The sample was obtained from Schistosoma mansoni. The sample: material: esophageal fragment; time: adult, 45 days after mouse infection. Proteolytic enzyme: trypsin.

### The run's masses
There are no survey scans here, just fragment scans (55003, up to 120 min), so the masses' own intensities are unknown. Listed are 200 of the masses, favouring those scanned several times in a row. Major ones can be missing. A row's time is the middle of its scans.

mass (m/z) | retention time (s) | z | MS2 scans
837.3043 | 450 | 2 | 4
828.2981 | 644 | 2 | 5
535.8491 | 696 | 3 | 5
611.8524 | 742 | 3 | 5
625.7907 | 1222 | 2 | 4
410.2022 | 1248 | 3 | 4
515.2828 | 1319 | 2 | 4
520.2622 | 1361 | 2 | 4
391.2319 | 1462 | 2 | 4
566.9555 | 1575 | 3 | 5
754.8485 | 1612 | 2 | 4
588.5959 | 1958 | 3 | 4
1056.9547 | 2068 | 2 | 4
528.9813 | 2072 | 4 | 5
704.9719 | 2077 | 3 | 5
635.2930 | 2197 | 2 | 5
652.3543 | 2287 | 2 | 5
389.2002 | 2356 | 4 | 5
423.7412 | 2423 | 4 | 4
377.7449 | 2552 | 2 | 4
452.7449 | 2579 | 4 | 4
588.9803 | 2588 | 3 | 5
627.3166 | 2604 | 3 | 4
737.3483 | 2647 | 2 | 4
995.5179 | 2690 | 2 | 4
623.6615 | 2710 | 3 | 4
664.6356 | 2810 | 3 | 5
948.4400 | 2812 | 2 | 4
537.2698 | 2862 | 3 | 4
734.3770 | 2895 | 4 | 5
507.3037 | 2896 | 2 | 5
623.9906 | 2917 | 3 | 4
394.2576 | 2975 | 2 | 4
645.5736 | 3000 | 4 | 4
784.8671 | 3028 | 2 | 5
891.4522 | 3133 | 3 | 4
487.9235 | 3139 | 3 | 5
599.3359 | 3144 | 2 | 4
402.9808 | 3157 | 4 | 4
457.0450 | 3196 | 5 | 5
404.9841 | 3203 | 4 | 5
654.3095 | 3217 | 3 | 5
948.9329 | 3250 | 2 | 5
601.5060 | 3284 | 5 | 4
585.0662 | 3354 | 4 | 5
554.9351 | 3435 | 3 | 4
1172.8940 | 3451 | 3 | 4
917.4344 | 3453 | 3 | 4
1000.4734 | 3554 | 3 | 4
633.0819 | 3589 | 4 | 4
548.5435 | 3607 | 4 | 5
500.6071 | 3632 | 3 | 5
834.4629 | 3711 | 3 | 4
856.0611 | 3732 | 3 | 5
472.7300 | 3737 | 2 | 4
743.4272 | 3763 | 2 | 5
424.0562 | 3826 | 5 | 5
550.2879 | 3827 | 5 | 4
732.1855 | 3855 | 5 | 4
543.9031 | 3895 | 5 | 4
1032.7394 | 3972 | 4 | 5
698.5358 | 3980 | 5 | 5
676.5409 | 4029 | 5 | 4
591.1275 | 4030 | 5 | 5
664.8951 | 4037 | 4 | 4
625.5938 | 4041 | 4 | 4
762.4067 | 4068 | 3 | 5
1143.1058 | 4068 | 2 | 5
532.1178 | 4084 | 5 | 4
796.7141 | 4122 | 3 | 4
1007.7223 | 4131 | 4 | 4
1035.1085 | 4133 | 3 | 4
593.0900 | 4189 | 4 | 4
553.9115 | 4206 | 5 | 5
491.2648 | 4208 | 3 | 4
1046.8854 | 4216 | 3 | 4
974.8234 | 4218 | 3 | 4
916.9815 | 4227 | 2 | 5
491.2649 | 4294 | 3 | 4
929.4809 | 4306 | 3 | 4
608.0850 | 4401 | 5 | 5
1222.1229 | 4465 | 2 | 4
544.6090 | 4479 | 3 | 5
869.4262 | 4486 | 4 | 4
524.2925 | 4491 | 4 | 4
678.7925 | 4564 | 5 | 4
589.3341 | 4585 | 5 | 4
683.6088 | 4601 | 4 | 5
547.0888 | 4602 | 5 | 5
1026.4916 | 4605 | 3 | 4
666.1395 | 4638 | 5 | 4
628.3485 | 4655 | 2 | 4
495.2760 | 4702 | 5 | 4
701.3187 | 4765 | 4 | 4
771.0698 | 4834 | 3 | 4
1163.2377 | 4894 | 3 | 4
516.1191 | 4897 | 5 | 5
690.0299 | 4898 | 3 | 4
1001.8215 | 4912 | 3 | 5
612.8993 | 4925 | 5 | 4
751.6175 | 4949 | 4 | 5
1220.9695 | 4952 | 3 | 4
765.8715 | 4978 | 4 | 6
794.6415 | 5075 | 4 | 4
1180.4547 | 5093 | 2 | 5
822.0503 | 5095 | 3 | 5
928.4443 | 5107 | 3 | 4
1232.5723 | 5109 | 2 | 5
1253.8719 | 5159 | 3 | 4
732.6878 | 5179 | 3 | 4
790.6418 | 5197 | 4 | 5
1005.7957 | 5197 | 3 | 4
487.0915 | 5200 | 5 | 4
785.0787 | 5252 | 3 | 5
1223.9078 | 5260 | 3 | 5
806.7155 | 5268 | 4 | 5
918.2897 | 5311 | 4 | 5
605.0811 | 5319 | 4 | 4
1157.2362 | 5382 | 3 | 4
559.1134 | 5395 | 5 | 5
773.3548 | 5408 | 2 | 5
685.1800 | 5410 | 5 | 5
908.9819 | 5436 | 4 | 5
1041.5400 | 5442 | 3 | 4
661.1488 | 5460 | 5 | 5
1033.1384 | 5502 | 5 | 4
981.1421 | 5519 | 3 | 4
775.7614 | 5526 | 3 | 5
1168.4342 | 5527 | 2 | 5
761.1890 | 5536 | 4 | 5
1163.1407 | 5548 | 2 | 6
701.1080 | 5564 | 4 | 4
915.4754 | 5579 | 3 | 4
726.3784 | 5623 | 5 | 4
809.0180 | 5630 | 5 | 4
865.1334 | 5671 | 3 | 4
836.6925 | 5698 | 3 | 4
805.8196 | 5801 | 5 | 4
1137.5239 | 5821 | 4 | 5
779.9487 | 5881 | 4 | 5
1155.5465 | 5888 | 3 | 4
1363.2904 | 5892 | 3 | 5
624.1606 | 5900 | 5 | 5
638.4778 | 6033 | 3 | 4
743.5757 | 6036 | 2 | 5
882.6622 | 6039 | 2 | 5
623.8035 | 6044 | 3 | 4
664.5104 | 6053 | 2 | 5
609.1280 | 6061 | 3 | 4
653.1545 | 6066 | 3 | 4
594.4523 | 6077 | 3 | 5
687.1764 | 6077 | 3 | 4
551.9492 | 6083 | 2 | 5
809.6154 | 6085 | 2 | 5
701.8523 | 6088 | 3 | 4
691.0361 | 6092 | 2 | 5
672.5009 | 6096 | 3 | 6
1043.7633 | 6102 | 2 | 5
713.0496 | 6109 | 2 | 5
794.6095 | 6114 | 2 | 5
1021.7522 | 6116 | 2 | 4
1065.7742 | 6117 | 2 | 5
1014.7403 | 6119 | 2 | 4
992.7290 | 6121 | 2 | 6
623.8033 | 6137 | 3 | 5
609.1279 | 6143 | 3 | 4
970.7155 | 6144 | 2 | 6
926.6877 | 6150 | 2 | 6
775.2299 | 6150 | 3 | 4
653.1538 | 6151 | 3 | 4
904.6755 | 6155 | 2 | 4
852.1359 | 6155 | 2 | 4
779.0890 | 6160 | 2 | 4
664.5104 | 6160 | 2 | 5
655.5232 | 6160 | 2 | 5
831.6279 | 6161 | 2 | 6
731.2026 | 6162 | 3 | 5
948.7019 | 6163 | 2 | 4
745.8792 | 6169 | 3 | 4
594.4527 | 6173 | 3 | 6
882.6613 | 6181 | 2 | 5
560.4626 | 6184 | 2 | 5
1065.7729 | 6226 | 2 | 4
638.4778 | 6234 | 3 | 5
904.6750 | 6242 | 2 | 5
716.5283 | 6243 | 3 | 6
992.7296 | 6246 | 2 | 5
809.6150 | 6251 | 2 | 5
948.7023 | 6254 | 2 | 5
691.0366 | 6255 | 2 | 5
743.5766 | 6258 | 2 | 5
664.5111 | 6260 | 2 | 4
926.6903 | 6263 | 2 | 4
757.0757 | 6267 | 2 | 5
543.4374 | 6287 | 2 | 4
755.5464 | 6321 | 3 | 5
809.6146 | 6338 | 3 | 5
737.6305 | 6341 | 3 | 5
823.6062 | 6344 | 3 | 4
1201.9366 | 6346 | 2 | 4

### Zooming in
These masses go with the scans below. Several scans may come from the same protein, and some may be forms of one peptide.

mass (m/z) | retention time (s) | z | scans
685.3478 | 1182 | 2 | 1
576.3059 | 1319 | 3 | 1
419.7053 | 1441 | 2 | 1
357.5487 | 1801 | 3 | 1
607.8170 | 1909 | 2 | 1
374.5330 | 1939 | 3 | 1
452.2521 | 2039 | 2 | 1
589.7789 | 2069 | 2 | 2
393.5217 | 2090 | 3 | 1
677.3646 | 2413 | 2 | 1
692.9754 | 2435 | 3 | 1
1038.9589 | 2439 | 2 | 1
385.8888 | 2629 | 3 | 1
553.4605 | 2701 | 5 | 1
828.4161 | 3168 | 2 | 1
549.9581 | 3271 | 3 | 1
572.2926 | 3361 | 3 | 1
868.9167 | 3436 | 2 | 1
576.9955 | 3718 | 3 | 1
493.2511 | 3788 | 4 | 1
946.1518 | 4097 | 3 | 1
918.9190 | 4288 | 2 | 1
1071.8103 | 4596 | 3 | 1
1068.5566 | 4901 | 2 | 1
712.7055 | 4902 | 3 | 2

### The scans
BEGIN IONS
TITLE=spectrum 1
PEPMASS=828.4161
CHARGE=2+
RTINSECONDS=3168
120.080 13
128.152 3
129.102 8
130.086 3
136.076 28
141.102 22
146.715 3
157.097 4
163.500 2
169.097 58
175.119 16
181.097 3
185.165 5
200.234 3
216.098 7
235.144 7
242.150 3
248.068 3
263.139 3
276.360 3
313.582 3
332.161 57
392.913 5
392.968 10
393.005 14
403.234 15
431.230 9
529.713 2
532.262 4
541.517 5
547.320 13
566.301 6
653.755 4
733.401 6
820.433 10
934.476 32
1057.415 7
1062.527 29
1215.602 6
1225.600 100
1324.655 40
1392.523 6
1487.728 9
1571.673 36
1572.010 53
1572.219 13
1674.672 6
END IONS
Call: PAYVYQNSWGLTTR
Match probability: 0.99
Next best: -
Interpreted peaks: 1225.600 y10, 169.097 b2, 332.161 b3, 1324.655 y11, 934.476 y8, 1062.527 y9, 136.076 immonium Y, 141.102 a2, 175.119 y1, 403.234 a4, 547.320 y5, 820.433 y7, 431.230 b4, 1487.728 y12, 235.144 internal YV-CO, 733.401 y6, 263.139 internal YV

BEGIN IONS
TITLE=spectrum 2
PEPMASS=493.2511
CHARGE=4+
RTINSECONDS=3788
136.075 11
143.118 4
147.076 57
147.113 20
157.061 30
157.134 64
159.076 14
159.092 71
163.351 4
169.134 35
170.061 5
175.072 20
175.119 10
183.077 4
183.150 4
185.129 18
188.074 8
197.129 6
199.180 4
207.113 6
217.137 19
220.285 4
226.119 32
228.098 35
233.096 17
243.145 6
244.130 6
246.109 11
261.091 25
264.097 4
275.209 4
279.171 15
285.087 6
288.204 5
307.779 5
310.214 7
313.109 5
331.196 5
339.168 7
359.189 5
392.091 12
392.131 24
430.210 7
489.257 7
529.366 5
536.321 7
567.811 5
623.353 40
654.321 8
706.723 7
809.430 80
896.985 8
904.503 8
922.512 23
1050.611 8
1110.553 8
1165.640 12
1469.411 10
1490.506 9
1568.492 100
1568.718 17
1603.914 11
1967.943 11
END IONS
Call: SSALMEWDKIWSFNKK
Match probability: 0.99
Next best: -
Interpreted peaks: 809.430 y6, 159.092 immonium W, 157.134 internal AL-CO, 147.076 a2, 623.353 y5, 228.098 b3-H2O, 157.061 b2-H2O, 261.091 internal ME, 922.512 y7, 175.072 b2, 147.113 y1, 185.129 internal AL, 233.096 internal ME-CO, 159.076 internal SA, 1165.640 y9, 246.109 b3, 1050.611 y8, 904.503 y7-H2O, 430.210 internal WDK, 536.321 y4, 243.145 internal NK, 244.130 internal DK, 331.196 a4, 359.189 b4, 275.209 y2

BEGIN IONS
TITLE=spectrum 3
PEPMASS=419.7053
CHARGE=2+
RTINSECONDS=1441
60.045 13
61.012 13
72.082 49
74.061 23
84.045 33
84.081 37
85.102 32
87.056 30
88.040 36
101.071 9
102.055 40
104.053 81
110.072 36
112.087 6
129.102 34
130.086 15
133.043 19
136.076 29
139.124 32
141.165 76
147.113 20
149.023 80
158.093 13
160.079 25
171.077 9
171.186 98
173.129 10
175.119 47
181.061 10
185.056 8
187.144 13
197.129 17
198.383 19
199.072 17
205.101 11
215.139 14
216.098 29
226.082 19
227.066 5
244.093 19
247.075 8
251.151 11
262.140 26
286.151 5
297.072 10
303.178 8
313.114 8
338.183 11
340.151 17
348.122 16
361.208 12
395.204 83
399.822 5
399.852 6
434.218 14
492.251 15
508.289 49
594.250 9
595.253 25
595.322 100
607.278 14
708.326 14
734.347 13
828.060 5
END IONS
Call: NESLGYR
Match probability: 0.99
Next best: -
Interpreted peaks: 595.322 y5, 395.204 y3, 508.289 y4, 175.119 y1, 102.055 immonium E, 84.045 immonium E-H2O, 87.056 a1, 216.098 a2, 136.076 immonium Y, 244.093 b2, 226.082 b2-H2O, 158.093 y1-NH3, 60.045 immonium S, 338.183 y2, 313.114 b3-H2O, 112.087 immonium R-NH3, 227.066 b2-NH3

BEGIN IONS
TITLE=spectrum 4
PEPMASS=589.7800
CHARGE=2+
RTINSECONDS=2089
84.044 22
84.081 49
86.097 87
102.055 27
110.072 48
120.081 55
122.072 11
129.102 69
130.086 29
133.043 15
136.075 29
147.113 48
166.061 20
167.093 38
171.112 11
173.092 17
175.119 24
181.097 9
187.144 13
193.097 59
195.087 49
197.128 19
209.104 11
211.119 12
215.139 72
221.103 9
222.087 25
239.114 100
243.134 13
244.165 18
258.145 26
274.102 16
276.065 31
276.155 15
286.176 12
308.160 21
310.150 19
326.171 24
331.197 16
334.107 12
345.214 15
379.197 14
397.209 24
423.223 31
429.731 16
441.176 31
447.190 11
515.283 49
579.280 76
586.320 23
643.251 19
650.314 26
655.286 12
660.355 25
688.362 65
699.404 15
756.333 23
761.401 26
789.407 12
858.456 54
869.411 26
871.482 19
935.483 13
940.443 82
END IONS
Call: THASDMLFEK
Match probability: 0.99
Next best: -
Interpreted peaks: 239.114 b2, 86.097 immonium L/I, 940.443 y8, 129.102 y1-H2O, 120.081 immonium F, 84.081 immonium K-NH3, 147.113 y1, 110.072 immonium H, 423.223 y3, 130.086 y1-NH3, 102.055 immonium E, 869.411 y7, 258.145 y2-H2O, 756.333 b7, 84.044 immonium E-H2O, 310.150 b3, 643.251 b6, 274.102 internal ASD, 276.155 y2, 211.119 a2, 334.107 internal SDM, 447.190 internal SDML, 221.103 b2-H2O
Probably co-isolated: GYTPTSLDTPK, 2+, precursor 590.30. Ions: 244.165 y2, 345.214 y3, 660.355 y6, 761.401 y7, 858.456 y8

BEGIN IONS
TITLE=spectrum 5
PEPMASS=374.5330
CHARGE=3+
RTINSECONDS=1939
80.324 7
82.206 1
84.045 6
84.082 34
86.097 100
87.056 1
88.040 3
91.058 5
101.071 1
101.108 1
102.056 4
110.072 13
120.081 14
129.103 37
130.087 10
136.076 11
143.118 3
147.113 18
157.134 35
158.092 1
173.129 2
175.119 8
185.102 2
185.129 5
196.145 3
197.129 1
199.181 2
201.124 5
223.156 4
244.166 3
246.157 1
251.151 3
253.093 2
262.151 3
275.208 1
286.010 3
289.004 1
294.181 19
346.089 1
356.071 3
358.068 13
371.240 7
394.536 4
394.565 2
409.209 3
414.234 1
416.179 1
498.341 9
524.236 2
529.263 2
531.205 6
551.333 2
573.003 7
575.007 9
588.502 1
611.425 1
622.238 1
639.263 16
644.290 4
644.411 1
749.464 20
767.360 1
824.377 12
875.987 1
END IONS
Call: AILGKDDDFK
Match probability: 0.99
Next best: -
Interpreted peaks: 86.097 immonium L/I, 129.103 y1-H2O, 157.134 a2, 84.082 immonium K-NH3, 294.181 y2, 147.113 y1, 639.263 y5, 120.081 immonium F, 824.377 y7, 130.087 y1-NH3, 185.129 b2, 409.209 y3, 88.040 immonium D, 524.236 y4, 346.089 internal DDD, 416.179 internal GKDD, 101.108 immonium K, 767.360 y6, 622.238 y5-NH3, 414.234 internal LGKD

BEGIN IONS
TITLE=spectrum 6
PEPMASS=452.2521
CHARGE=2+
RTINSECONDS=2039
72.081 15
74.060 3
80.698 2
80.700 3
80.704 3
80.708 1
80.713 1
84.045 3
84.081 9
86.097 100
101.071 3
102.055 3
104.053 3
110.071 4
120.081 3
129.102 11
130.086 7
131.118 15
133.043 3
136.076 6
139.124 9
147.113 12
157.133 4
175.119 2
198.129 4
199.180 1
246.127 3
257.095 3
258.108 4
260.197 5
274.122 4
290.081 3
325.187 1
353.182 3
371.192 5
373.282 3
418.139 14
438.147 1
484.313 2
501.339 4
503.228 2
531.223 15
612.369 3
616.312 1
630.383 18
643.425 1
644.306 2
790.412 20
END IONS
Call: LC(cam)EQLIK
Match probability: 0.99
Next best: -
Interpreted peaks: 86.097 immonium L/I, 790.412 y6, 630.383 y5, 531.223 b4, 418.139 internal C(cam)EQ, 147.113 y1, 129.102 y1-H2O, 84.081 immonium K-NH3, 130.086 y1-NH3, 260.197 y2, 371.192 internal EQL, 258.108 internal EQ, 274.122 b2, 501.339 y4, 612.369 y5-H2O, 353.182 internal EQL-H2O, 373.282 y3, 84.045 immonium E-H2O, 246.127 a2, 102.055 immonium E, 290.081 internal C(cam)E, 101.071 immonium Q, 133.043 immonium C(cam), 644.306 b5, 503.228 a4, 484.313 y4-NH3, 616.312 a5

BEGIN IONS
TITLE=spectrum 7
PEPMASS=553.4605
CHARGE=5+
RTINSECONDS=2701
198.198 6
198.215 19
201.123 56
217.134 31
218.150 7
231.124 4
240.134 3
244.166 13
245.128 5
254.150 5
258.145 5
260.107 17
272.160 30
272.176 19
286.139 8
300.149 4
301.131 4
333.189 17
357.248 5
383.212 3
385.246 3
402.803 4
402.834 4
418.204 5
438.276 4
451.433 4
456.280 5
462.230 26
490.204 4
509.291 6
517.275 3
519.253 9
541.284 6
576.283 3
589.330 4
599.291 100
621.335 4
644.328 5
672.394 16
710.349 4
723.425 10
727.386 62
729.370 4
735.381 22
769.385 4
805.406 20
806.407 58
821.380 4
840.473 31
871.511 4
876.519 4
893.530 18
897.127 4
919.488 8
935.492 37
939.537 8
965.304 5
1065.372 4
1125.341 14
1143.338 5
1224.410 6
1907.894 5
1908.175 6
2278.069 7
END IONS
Call: SLALAPFC(cam)C(cam)DRDC(cam)EEVIKHESAR
Match probability: 0.90
Next best: -
Interpreted peaks: 599.291 y5, 727.386 y6, 201.123 b2, 840.473 y7, 217.134 internal PF-CO, 272.160 b3, 462.230 y4, 333.189 y3, 244.166 a3, 939.537 y8, 254.150 b3-H2O, 456.280 b5, 245.128 internal PF, 357.248 a4, 438.276 b5-H2O, 300.149 y5++, 385.246 b4

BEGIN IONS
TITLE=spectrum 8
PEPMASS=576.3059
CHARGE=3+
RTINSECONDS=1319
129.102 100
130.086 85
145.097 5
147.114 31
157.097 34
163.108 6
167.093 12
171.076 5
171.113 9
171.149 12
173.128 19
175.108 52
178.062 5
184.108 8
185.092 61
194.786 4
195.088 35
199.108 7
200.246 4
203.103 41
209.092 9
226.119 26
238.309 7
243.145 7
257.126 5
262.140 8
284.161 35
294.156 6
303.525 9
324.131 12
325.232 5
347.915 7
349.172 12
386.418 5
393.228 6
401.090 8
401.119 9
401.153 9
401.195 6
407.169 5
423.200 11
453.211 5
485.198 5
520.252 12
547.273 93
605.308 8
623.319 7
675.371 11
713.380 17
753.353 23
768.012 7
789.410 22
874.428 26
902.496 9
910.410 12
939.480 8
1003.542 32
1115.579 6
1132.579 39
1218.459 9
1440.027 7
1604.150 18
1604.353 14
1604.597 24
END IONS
Call: TTVVGHETINKPTSDK
Match probability: 0.99
Next best: -
Interpreted peaks: 129.102 y1-H2O, 547.273 y5, 130.086 y1-NH3, 185.092 b2-H2O, 175.108 a2, 203.103 b2, 1132.579 y10, 195.088 internal GH, 284.161 b3-H2O, 157.097 internal VG, 1003.542 y9, 147.114 y1, 789.410 y7, 349.172 y3, 167.093 internal GH-CO, 324.131 internal GHE, 423.200 internal VGHE, 675.371 y6, 902.496 y8, 171.113 internal PT-CO, 262.140 y2, 199.108 internal PT, 243.145 internal NK, 294.156 internal VGH, 393.228 internal VVGH

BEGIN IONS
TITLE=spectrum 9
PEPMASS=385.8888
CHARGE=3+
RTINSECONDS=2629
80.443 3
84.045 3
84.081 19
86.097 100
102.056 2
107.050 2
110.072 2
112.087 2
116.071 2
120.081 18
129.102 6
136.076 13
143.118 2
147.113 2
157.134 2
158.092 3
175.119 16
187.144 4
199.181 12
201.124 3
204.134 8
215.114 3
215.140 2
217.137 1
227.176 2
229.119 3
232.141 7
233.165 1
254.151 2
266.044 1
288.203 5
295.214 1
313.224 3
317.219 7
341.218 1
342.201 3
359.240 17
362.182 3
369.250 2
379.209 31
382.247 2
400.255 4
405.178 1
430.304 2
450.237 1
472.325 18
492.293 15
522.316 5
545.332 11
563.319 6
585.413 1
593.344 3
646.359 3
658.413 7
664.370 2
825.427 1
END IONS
Call: KAISYTLFGR
Match probability: 0.99
Next best: -
Interpreted peaks: 86.097 immonium L/I, 379.209 y3, 84.081 immonium K-NH3, 120.081 immonium F, 175.119 y1, 492.293 y4, 136.076 immonium Y, 232.141 y2, 563.319 b5, 400.255 b4, 187.144 internal TL-CO, 158.092 y1-NH3, 362.182 y3-NH3, 215.114 y2-NH3, 646.359 b6-H2O, 593.344 y5, 313.224 b3, 201.124 internal IS, 664.370 b6, 382.247 b4-H2O, 215.140 internal TL, 112.087 immonium R-NH3, 295.214 b3-H2O, 825.427 y7-H2O

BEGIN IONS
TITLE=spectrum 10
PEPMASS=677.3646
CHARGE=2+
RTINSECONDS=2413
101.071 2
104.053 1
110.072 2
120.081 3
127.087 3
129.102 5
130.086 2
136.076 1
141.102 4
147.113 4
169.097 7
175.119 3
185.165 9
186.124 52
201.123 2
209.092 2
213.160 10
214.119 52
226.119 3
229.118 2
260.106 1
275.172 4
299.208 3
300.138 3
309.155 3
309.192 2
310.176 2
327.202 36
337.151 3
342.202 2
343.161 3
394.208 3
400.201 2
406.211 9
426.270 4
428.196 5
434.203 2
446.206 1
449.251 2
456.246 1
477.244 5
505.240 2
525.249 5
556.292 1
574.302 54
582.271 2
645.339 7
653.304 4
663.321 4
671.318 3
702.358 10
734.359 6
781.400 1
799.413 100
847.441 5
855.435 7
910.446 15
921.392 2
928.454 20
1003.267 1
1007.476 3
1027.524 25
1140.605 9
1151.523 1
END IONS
Call: NVIVEPGAPAMGAK
Match probability: 0.99
Next best: -
Interpreted peaks: 799.413 y9, 574.302 y6, 186.124 a2, 214.119 b2, 327.202 b3, 1027.524 y11, 928.454 y10, 910.446 y10-H2O, 213.160 internal VI, 702.358 y8, 406.211 y4, 1140.605 y12, 185.165 internal VI-CO, 169.097 internal AP, 645.339 y7, 129.102 y1-H2O, 477.244 y5, 428.196 internal PAMGA, 525.249 internal PGAPAM, 147.113 y1, 275.172 y3, 141.102 internal AP-CO, 426.270 b4, 226.119 internal PGA, 300.138 internal PAM, 394.208 internal PGAPA, 299.208 a3, 309.192 b3-H2O, 342.202 internal IVE, 310.176 b3-NH3, 201.123 y2-NH3, 130.086 y1-NH3, 229.118 internal VE, 104.053 immonium M, 260.106 internal AMG

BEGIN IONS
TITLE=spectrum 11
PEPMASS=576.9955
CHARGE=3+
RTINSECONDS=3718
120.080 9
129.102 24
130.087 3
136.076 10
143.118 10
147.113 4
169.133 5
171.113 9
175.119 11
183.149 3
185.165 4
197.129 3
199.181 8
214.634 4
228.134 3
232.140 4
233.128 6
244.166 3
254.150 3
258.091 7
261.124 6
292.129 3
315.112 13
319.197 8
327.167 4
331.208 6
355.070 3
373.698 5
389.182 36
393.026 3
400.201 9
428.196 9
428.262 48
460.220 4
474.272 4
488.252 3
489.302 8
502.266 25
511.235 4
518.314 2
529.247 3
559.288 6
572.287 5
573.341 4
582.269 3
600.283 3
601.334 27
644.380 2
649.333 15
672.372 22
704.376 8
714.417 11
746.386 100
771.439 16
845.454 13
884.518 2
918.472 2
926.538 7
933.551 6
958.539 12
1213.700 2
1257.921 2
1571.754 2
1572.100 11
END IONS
Call: VAPYQIVIVPC(cam)GITAK
Match probability: 0.99
Next best: -
Interpreted peaks: 746.386 y7, 389.182 internal PYQ, 601.334 internal PYQIV, 502.266 internal PYQI, 129.102 y1-H2O, 672.372 b6, 771.439 b7, 649.333 y6, 845.454 y8, 315.112 internal PC(cam)G, 958.539 y9, 714.417 internal PYQIVI, 143.118 a2, 136.076 immonium Y, 428.196 internal PC(cam)GI, 171.113 b2, 319.197 y3, 489.302 y5, 559.288 b5, 373.698 y7++, 147.113 y1, 460.220 internal APYQ, 600.283 internal PC(cam)GITA, 130.087 y1-NH3, 529.247 internal PC(cam)GIT, 884.518 b8, 644.380 a6

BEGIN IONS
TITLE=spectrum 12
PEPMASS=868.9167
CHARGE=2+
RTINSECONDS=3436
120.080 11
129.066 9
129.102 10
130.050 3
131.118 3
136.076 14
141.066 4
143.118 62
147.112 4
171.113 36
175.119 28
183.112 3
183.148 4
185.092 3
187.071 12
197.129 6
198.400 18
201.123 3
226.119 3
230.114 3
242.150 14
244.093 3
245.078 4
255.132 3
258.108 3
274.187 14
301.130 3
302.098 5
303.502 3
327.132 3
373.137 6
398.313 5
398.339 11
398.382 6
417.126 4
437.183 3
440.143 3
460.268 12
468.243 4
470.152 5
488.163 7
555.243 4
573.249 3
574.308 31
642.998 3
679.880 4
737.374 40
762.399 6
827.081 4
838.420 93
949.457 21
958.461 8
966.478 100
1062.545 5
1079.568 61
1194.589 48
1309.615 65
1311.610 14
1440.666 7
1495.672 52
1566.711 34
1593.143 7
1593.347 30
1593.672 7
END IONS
Call: GIAGEDDLQTYNWVR
Match probability: 0.99
Next best: -
Interpreted peaks: 966.478 y7, 838.420 y6, 1309.615 y10, 143.118 a2, 1079.568 y8, 1495.672 y12, 1194.589 y9, 737.374 y5, 171.113 b2, 1566.711 y13, 574.308 y4, 175.119 y1, 949.457 y7-NH3, 274.187 y2, 136.076 immonium Y, 242.150 b3, 187.071 internal GE, 460.268 y3, 129.066 internal AG, 373.137 internal AGED, 1062.545 y8-NH3, 302.098 internal GED, 417.126 internal GEDD, 245.078 internal ED, 258.108 internal AGE, 230.114 internal QT, 301.130 internal NW

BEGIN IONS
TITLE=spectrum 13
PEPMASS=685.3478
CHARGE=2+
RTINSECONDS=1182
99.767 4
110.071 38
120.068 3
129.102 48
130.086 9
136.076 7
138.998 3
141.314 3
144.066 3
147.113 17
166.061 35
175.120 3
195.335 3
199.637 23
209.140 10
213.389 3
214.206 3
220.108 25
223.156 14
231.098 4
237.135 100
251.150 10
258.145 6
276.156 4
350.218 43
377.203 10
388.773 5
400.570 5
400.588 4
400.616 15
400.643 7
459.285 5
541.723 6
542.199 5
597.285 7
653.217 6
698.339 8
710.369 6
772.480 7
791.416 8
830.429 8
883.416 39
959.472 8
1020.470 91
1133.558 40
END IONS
Call: VHIHGQTGYTEK
Match probability: 0.99
Next best: -
Interpreted peaks: 237.135 b2, 1020.470 y9, 129.102 y1-H2O, 350.218 b3, 1133.558 y10, 883.416 y8, 110.071 immonium H, 147.113 y1, 223.156 internal HI-CO, 251.150 internal HI, 209.140 a2, 377.203 y3, 130.086 y1-NH3, 698.339 y6, 830.429 b8, 136.076 immonium Y, 597.285 y5, 258.145 y2-H2O, 276.156 y2, 231.098 internal TE

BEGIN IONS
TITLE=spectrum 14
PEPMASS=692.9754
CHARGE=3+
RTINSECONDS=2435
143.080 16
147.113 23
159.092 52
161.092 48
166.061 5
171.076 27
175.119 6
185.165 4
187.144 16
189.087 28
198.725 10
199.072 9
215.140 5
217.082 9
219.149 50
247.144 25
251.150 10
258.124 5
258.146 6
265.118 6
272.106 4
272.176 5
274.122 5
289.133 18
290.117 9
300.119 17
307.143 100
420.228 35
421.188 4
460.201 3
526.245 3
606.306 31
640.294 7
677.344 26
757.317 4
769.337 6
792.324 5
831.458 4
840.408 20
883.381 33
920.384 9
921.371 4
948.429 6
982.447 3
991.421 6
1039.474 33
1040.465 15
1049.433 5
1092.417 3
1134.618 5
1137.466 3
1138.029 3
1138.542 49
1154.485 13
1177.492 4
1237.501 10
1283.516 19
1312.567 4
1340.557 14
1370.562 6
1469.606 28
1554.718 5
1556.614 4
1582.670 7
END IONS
Call: TSEYNDRNEQYAWIC(cam)K
Match probability: 0.90
Next best: -
Interpreted peaks: 307.143 y2, 159.092 immonium W, 161.092 a2, 420.228 y3, 606.306 y4, 189.087 b2, 171.076 b2-H2O, 677.344 y5, 147.113 y1, 840.408 y6, 289.133 y2-H2O, 300.119 b3-H2O, 1237.501 b10, 199.072 internal SE-H2O, 290.117 y2-NH3, 217.082 internal SE, 274.122 internal IC(cam), 258.124 internal AW, 421.188 internal YAW, 460.201 internal WIC(cam), 1092.417 b9-NH3

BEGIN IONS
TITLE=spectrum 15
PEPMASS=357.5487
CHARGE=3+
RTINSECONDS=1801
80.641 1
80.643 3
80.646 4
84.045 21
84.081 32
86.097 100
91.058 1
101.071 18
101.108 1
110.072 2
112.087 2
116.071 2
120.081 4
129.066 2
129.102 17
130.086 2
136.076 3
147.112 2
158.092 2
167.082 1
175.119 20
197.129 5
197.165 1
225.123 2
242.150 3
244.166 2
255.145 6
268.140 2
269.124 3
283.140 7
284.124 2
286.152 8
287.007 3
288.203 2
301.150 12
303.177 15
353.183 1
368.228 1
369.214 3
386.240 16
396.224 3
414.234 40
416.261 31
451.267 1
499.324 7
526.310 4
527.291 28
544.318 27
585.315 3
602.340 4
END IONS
Call: KGDIIQIQR
Match probability: 0.99
Next best: -
Interpreted peaks: 86.097 immonium L/I, 414.234 b4, 84.081 immonium K-NH3, 416.261 y3, 527.291 y4-NH3, 544.318 y4, 84.045 immonium Q-NH3, 175.119 y1, 101.071 immonium Q, 386.240 a4, 303.177 y2, 301.150 b3, 286.152 y2-NH3, 283.140 b3-H2O, 526.310 y4-H2O, 396.224 b4-H2O, 242.150 internal IQ, 158.092 y1-NH3, 284.124 b3-NH3, 112.087 immonium R-NH3, 101.108 a1

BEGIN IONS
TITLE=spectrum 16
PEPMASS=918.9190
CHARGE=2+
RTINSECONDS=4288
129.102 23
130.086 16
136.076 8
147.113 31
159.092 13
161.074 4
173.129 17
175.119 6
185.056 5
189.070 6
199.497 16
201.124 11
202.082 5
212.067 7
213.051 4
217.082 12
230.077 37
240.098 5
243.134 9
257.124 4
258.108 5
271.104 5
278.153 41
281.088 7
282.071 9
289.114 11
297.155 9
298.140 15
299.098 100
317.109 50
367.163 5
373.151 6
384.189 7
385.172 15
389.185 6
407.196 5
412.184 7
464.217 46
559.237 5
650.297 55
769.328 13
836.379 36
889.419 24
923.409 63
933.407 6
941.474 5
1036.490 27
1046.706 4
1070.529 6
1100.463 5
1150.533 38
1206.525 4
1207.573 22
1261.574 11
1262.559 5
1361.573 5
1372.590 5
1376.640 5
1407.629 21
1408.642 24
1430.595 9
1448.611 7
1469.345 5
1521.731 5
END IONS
Call: DNSIEQNLSWWGEMK
Match probability: 0.99
Next best: -
Interpreted peaks: 299.098 b3-H2O, 923.409 y7, 650.297 y5, 317.109 b3, 464.217 y4, 278.153 y2, 1150.533 y9, 230.077 b2, 836.379 y6, 147.113 y1, 1036.490 y8, 1408.642 y11 M+1, 129.102 y1-H2O, 1407.629 y11, 173.129 internal SI-CO, 130.086 y1-NH3, 159.092 immonium W, 1261.574 y10-NH3, 289.114 a3, 201.124 internal SI, 243.134 internal IE, 412.184 b4-H2O, 212.067 b2-H2O, 373.151 internal WGE, 389.185 y3-H2O, 202.082 a2, 407.196 y3, 258.108 internal EQ, 559.237 b5, 240.098 internal EQ-H2O, 213.051 b2-NH3

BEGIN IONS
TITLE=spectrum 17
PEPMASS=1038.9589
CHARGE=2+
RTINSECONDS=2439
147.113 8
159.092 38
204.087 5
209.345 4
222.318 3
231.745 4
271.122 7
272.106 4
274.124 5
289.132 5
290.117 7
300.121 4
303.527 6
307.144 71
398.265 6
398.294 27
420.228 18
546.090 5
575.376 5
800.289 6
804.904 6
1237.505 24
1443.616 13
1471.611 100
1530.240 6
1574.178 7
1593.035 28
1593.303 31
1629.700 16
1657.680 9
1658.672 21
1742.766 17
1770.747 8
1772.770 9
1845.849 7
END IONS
Same neutral mass as scan 14, in a different charge state and at about the same time. The peaks in common include that scan's b10, y1, y2 and y3.
Call: TSEYNDRNEQYAWIC(cam)K
Match probability: 0.90
Next best: -
Interpreted peaks: 1471.611 b12, 307.144 y2, 159.092 immonium W, 1237.505 b10, 420.228 y3, 1742.766 y13-NH3, 1629.700 a13, 1443.616 a12, 1657.680 b13, 147.113 y1, 290.117 y2-NH3, 274.124 internal IC(cam), 289.132 y2-H2O, 300.121 b3-H2O

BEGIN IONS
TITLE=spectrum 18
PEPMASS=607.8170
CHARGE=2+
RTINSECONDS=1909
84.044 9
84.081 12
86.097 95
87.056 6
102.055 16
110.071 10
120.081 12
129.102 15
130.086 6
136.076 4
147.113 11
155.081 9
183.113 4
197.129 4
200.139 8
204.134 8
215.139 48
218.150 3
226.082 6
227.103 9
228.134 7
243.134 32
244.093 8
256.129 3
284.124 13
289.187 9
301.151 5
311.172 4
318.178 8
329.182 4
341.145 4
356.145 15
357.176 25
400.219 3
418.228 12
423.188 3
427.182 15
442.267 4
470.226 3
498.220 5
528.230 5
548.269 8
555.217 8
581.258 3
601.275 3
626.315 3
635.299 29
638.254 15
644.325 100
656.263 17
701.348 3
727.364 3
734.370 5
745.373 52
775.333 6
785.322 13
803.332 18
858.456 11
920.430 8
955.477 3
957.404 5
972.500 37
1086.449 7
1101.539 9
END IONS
Call: IENLTPEEAAK
Match probability: 0.99
Next best: -
Interpreted peaks: 644.325 y6, 86.097 immonium L/I, 745.373 y7, 215.139 a2, 972.500 y9, 243.134 b2, 357.176 b3, 102.055 immonium E, 427.182 internal PEEA, 129.102 y1-H2O, 356.145 internal PEE, 84.081 immonium K-NH3, 418.228 y4, 858.456 y8, 147.113 y1, 1101.539 y10, 84.044 immonium E-H2O, 227.103 internal PE, 289.187 y3, 200.139 y2-H2O, 244.093 internal EN, 228.134 internal NL, 226.082 internal EN-H2O, 87.056 immonium N, 130.086 y1-NH3, 498.220 internal PEEAA, 329.182 a3, 218.150 y2, 727.364 y7-H2O, 626.315 y6-H2O, 400.219 y4-H2O, 955.477 y9-NH3

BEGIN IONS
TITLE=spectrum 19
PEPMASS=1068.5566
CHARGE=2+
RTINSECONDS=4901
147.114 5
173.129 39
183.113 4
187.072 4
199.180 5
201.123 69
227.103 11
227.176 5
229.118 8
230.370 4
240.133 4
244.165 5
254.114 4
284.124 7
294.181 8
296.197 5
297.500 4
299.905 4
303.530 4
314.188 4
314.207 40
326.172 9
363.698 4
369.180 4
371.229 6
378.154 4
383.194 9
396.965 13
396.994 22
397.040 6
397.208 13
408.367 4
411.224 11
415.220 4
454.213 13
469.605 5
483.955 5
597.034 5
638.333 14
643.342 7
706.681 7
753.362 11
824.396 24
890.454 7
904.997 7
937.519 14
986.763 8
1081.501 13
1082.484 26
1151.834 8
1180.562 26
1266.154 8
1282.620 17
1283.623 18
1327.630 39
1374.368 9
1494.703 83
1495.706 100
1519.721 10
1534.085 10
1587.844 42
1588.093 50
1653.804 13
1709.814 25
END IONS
Call: SILLGPEVFVEQADALC(cam)FK
Match probability: 0.99
Next best: -
Interpreted peaks: 201.123 b2, 314.207 b3, 1327.630 y11, 173.129 a2, 1180.562 y10, 1709.814 y15, 824.396 y7, 638.333 y5, 1081.501 y9, 454.213 y3, 397.208 internal LGPE, 753.362 y6, 383.194 internal GPEV, 326.172 internal PEV, 294.181 y2, 284.124 internal GPE, 147.114 y1, 296.197 b3-H2O, 183.113 b2-H2O

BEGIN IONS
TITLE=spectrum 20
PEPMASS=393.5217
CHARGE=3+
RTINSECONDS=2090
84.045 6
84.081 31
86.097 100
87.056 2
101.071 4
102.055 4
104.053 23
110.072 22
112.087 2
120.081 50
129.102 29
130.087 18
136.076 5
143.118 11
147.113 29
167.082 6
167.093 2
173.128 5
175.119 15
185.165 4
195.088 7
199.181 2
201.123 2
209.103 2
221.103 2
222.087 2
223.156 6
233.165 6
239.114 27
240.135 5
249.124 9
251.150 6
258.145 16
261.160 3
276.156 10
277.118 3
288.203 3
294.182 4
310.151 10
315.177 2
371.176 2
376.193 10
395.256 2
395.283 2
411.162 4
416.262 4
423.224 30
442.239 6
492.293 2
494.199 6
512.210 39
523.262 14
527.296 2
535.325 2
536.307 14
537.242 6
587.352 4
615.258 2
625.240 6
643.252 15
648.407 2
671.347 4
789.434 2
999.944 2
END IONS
The same neutral mass as scan 4, at another charge and at about the same time. The peaks in common include scan 4's b2, b3, b6, y1, y2 and y3.
Call: THASDMLFEK
Match probability: 0.99
Next best: -
Interpreted peaks: 86.097 immonium L/I, 120.081 immonium F, 512.210 b5, 84.081 immonium K-NH3, 423.224 y3, 129.102 y1-H2O, 147.113 y1, 239.114 b2, 104.053 immonium M, 110.072 immonium H, 130.087 y1-NH3, 258.145 y2-H2O, 643.252 b6, 536.307 y4, 310.151 b3, 276.156 y2, 249.124 internal FE-CO, 233.165 internal LF-CO, 84.045 immonium E-H2O, 494.199 b5-H2O, 625.240 b6-H2O, 102.055 immonium E, 411.162 internal HASD, 261.160 internal LF, 277.118 internal FE, 615.258 a6, 209.103 internal HA, 221.103 b2-H2O

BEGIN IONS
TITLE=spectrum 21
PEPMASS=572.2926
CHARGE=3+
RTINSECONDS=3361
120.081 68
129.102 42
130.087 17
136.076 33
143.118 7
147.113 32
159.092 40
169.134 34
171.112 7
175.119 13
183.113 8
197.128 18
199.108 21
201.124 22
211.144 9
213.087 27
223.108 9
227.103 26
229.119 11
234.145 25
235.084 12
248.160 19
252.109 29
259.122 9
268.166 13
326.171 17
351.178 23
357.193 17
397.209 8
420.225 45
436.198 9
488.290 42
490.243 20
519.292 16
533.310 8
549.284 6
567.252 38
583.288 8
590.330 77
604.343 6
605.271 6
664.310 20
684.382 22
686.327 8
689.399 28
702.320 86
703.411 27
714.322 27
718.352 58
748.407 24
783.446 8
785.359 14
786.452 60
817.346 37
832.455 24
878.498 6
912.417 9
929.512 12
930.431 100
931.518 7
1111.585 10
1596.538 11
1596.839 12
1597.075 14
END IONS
Call: NHVTDFAPEVAWVTK picked at isotope +1
Match probability: 0.99
Next best: -
Interpreted peaks: 120.081 immonium F, 129.102 y1-H2O, 159.092 immonium W, 567.252 b5, 147.113 y1, 252.109 b2, 703.411 y6, 714.322 b6, 832.455 y7, 351.178 b3, 248.160 y2, 130.087 y1-NH3, 326.171 internal PEV, 357.193 internal VAW, 785.359 b7, 929.512 y8, 235.084 b2-NH3, 686.327 a6, 583.288 internal PEVAW, 533.310 y4, 397.209 internal APEV, 604.343 y5

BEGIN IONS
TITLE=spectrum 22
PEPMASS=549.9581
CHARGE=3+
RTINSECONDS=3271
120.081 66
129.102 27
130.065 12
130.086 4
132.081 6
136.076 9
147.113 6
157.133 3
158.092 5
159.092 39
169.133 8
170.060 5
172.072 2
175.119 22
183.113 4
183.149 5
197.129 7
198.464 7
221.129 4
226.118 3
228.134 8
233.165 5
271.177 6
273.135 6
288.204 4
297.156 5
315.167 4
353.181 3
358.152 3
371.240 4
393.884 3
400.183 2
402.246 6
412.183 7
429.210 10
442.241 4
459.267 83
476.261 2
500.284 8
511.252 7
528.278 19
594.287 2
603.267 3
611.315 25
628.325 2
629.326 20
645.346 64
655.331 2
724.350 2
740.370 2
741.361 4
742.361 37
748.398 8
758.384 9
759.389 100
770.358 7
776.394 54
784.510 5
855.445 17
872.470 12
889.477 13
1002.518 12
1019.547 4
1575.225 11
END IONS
Call: KGENVTFINWGNLR
Match probability: 0.99
Next best: -
Interpreted peaks: 759.389 y6, 459.267 y4, 120.081 immonium F, 645.346 y5, 776.394 b7, 159.092 immonium W, 742.361 y6-NH3, 611.315 b6-H2O, 175.119 y1, 629.326 b6, 528.278 b5, 855.445 y7-NH3, 889.477 b8, 872.470 y7, 1002.518 y8-NH3, 429.210 b4, 758.384 b7-H2O, 748.398 a7, 228.134 internal IN, 500.284 a5, 511.252 b5-NH3, 412.183 b4-NH3, 402.246 y3, 271.177 y2-NH3, 158.092 y1-NH3, 297.156 b3-H2O, 315.167 b3, 442.241 y4-NH3, 288.204 y2, 1019.547 y8, 358.152 internal NWG, 400.183 internal GENV, 628.325 y5-NH3, 172.072 internal GN

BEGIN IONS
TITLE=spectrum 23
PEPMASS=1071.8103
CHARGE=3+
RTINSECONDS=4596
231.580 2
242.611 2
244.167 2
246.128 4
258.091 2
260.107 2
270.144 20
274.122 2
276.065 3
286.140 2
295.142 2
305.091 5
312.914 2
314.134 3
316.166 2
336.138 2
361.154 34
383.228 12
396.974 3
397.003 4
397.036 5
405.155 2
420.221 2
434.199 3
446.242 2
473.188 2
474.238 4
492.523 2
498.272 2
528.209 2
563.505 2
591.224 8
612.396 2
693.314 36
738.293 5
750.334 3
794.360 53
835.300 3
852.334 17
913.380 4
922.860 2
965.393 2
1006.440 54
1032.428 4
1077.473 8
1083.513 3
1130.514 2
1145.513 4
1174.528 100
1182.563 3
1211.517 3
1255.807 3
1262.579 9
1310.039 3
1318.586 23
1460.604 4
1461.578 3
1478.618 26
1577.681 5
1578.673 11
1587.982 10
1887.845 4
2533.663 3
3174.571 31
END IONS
Call: SLC(cam)IPFAC(cam)DFNPTLVC(cam)GSPAPDTPC(cam)FNR
Match probability: 0.90
Next best: -
Interpreted peaks: 1174.528 y10, 1006.440 y8, 794.360 y6, 693.314 y5, 361.154 b3, 1478.618 y13, 1318.586 y12, 1077.473 y9, 591.224 internal PFAC(cam)D, 1577.681 y14, 305.091 internal C(cam)GS, 738.293 internal PFAC(cam)DF, 474.238 b4, 1460.604 y13-H2O, 246.128 internal LC(cam)-CO, 314.134 internal PDT, 1211.517 b10, 276.065 internal C(cam)D, 1461.578 y13-NH3, 260.107 internal VC(cam), 258.091 internal PC(cam), 446.242 a4, 316.166 internal PFA, 274.122 internal LC(cam)

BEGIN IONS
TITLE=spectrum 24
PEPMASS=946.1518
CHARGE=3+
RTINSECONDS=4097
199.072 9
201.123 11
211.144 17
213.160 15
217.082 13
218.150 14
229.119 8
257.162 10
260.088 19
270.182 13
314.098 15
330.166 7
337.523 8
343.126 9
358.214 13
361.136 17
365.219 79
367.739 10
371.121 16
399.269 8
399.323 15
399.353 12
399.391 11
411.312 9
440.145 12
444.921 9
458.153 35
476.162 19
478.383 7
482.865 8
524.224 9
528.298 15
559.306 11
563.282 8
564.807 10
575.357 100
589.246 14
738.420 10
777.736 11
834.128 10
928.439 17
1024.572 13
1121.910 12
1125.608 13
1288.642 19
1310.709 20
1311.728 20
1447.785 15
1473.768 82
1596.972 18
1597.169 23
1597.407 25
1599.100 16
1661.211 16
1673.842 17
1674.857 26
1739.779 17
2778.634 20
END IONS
Call: SGDTDLAEPIAIRPTSETIMYPIFAK
Match probability: 0.90
Next best: -
Interpreted peaks: 575.357 y5, 365.219 y3, 458.153 b5-H2O, 260.088 b3, 476.162 b5, 361.136 b4, 589.246 b6, 218.150 y2, 358.214 internal PIF, 1024.572 y18++, 201.123 y2-NH3, 738.420 y6, 343.126 b4-H2O, 330.166 internal TDL

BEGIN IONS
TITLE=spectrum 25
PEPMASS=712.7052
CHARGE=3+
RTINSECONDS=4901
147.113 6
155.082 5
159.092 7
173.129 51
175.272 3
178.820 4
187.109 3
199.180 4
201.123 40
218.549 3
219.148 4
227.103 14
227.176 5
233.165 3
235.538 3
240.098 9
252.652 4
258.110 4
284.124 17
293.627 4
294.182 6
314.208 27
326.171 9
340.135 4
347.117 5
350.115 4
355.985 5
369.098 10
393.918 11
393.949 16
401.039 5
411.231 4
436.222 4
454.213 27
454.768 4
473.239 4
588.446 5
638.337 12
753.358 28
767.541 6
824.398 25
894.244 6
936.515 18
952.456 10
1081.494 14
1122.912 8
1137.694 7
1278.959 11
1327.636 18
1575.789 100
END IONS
Same neutral mass as scan 19, in a different charge state and at about the same time. The peaks in common include that scan's y1, y2, y3, y5, y6, y7, y9 and y11.
Call: SILLGPEVFVEQADALC(cam)FK
Match probability: 0.99
Next best: -
Interpreted peaks: 173.129 a2, 201.123 b2, 753.358 y6, 454.213 y3, 314.208 b3, 824.398 y7, 1327.636 y11, 284.124 internal GPE, 227.103 internal PE, 1081.494 y9, 638.337 y5, 952.456 y8, 240.098 internal EQ-H2O, 326.171 internal PEV, 294.182 y2, 147.113 y1, 227.176 internal IL, 155.082 internal GP, 473.239 internal PEVF, 199.180 internal IL-CO, 258.110 internal EQ

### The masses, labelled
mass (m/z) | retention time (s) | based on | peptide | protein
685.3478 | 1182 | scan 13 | VHIHGQTGYTEK | Proline--tRNA ligase (A0A3Q0KMZ1)
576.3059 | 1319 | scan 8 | TTVVGHETINKPTSDK | Proline--tRNA ligase (A0A3Q0KMZ1)
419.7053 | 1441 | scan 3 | NESLGYR | Proline--tRNA ligase (A0A3Q0KMZ1)
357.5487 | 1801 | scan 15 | KGDIIQIQR | Proline--tRNA ligase (A0A3Q0KMZ1)
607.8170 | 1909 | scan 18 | IENLTPEEAAK | Proline--tRNA ligase (A0A3Q0KMZ1)
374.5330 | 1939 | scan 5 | AILGKDDDFK | Proline--tRNA ligase (A0A3Q0KMZ1)
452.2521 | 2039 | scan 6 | LC(cam)EQLIK | Proline--tRNA ligase (A0A3Q0KMZ1)
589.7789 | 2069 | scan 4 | THASDMLFEK | Proline--tRNA ligase (A0A3Q0KMZ1)
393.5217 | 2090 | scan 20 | THASDMLFEK | Proline--tRNA ligase (A0A3Q0KMZ1)
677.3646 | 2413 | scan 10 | NVIVEPGAPAMGAK | Proline--tRNA ligase (A0A3Q0KMZ1)
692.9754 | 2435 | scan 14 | TSEYNDRNEQYAWIC(cam)K | Proline--tRNA ligase (A0A3Q0KMZ1)
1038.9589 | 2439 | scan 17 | TSEYNDRNEQYAWIC(cam)K | Proline--tRNA ligase (A0A3Q0KMZ1)
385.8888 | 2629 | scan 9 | KAISYTLFGR | Proline--tRNA ligase (A0A3Q0KMZ1)
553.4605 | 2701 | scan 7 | SLALAPFC(cam)C(cam)DRDC(cam)EEVIKHESAR | Proline--tRNA ligase (A0A3Q0KMZ1)
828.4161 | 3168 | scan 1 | PAYVYQNSWGLTTR | Proline--tRNA ligase (A0A3Q0KMZ1)
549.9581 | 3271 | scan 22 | KGENVTFINWGNLR | Proline--tRNA ligase (A0A3Q0KMZ1)
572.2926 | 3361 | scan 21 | NHVTDFAPEVAWVTK picked at isotope +1 | Proline--tRNA ligase (A0A3Q0KMZ1)
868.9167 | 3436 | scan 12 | GIAGEDDLQTYNWVR | Proline--tRNA ligase (A0A3Q0KMZ1)
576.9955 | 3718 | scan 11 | VAPYQIVIVPC(cam)GITAK | Proline--tRNA ligase (A0A3Q0KMZ1)
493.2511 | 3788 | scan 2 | SSALMEWDKIWSFNKK | Proline--tRNA ligase (A0A3Q0KMZ1)
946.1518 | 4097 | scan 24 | SGDTDLAEPIAIRPTSETIMYPIFAK | Proline--tRNA ligase (A0A3Q0KMZ1)
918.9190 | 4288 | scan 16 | DNSIEQNLSWWGEMK | Proline--tRNA ligase (A0A3Q0KMZ1)
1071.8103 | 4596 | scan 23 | SLC(cam)IPFAC(cam)DFNPTLVC(cam)GSPAPDTPC(cam)FNR | Proline--tRNA ligase (A0A3Q0KMZ1)
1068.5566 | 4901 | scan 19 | SILLGPEVFVEQADALC(cam)FK | Proline--tRNA ligase (A0A3Q0KMZ1)
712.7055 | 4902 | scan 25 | SILLGPEVFVEQADALC(cam)FK | Proline--tRNA ligase (A0A3Q0KMZ1)

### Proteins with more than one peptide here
- Scans 1, 2, 3, 4, 5, 6, 7, 8, 9, 10, 11, 12, 13, 14, 15, 16, 17, 18, 19, 20, 21, 22, 23, 24 and 25: 22 peptides of Proline--tRNA ligase (A0A3Q0KMZ1). These scans cover residues 30-44, 158-167, 263-269, 297-311, 380-395, 467-482, 513-524, 532-571, 630-639, 663-671, 731-741, 775-790, 915-955, 1087-1100, 1121-1136, 1265-1329 and 1335-1344 of its 1346 residues.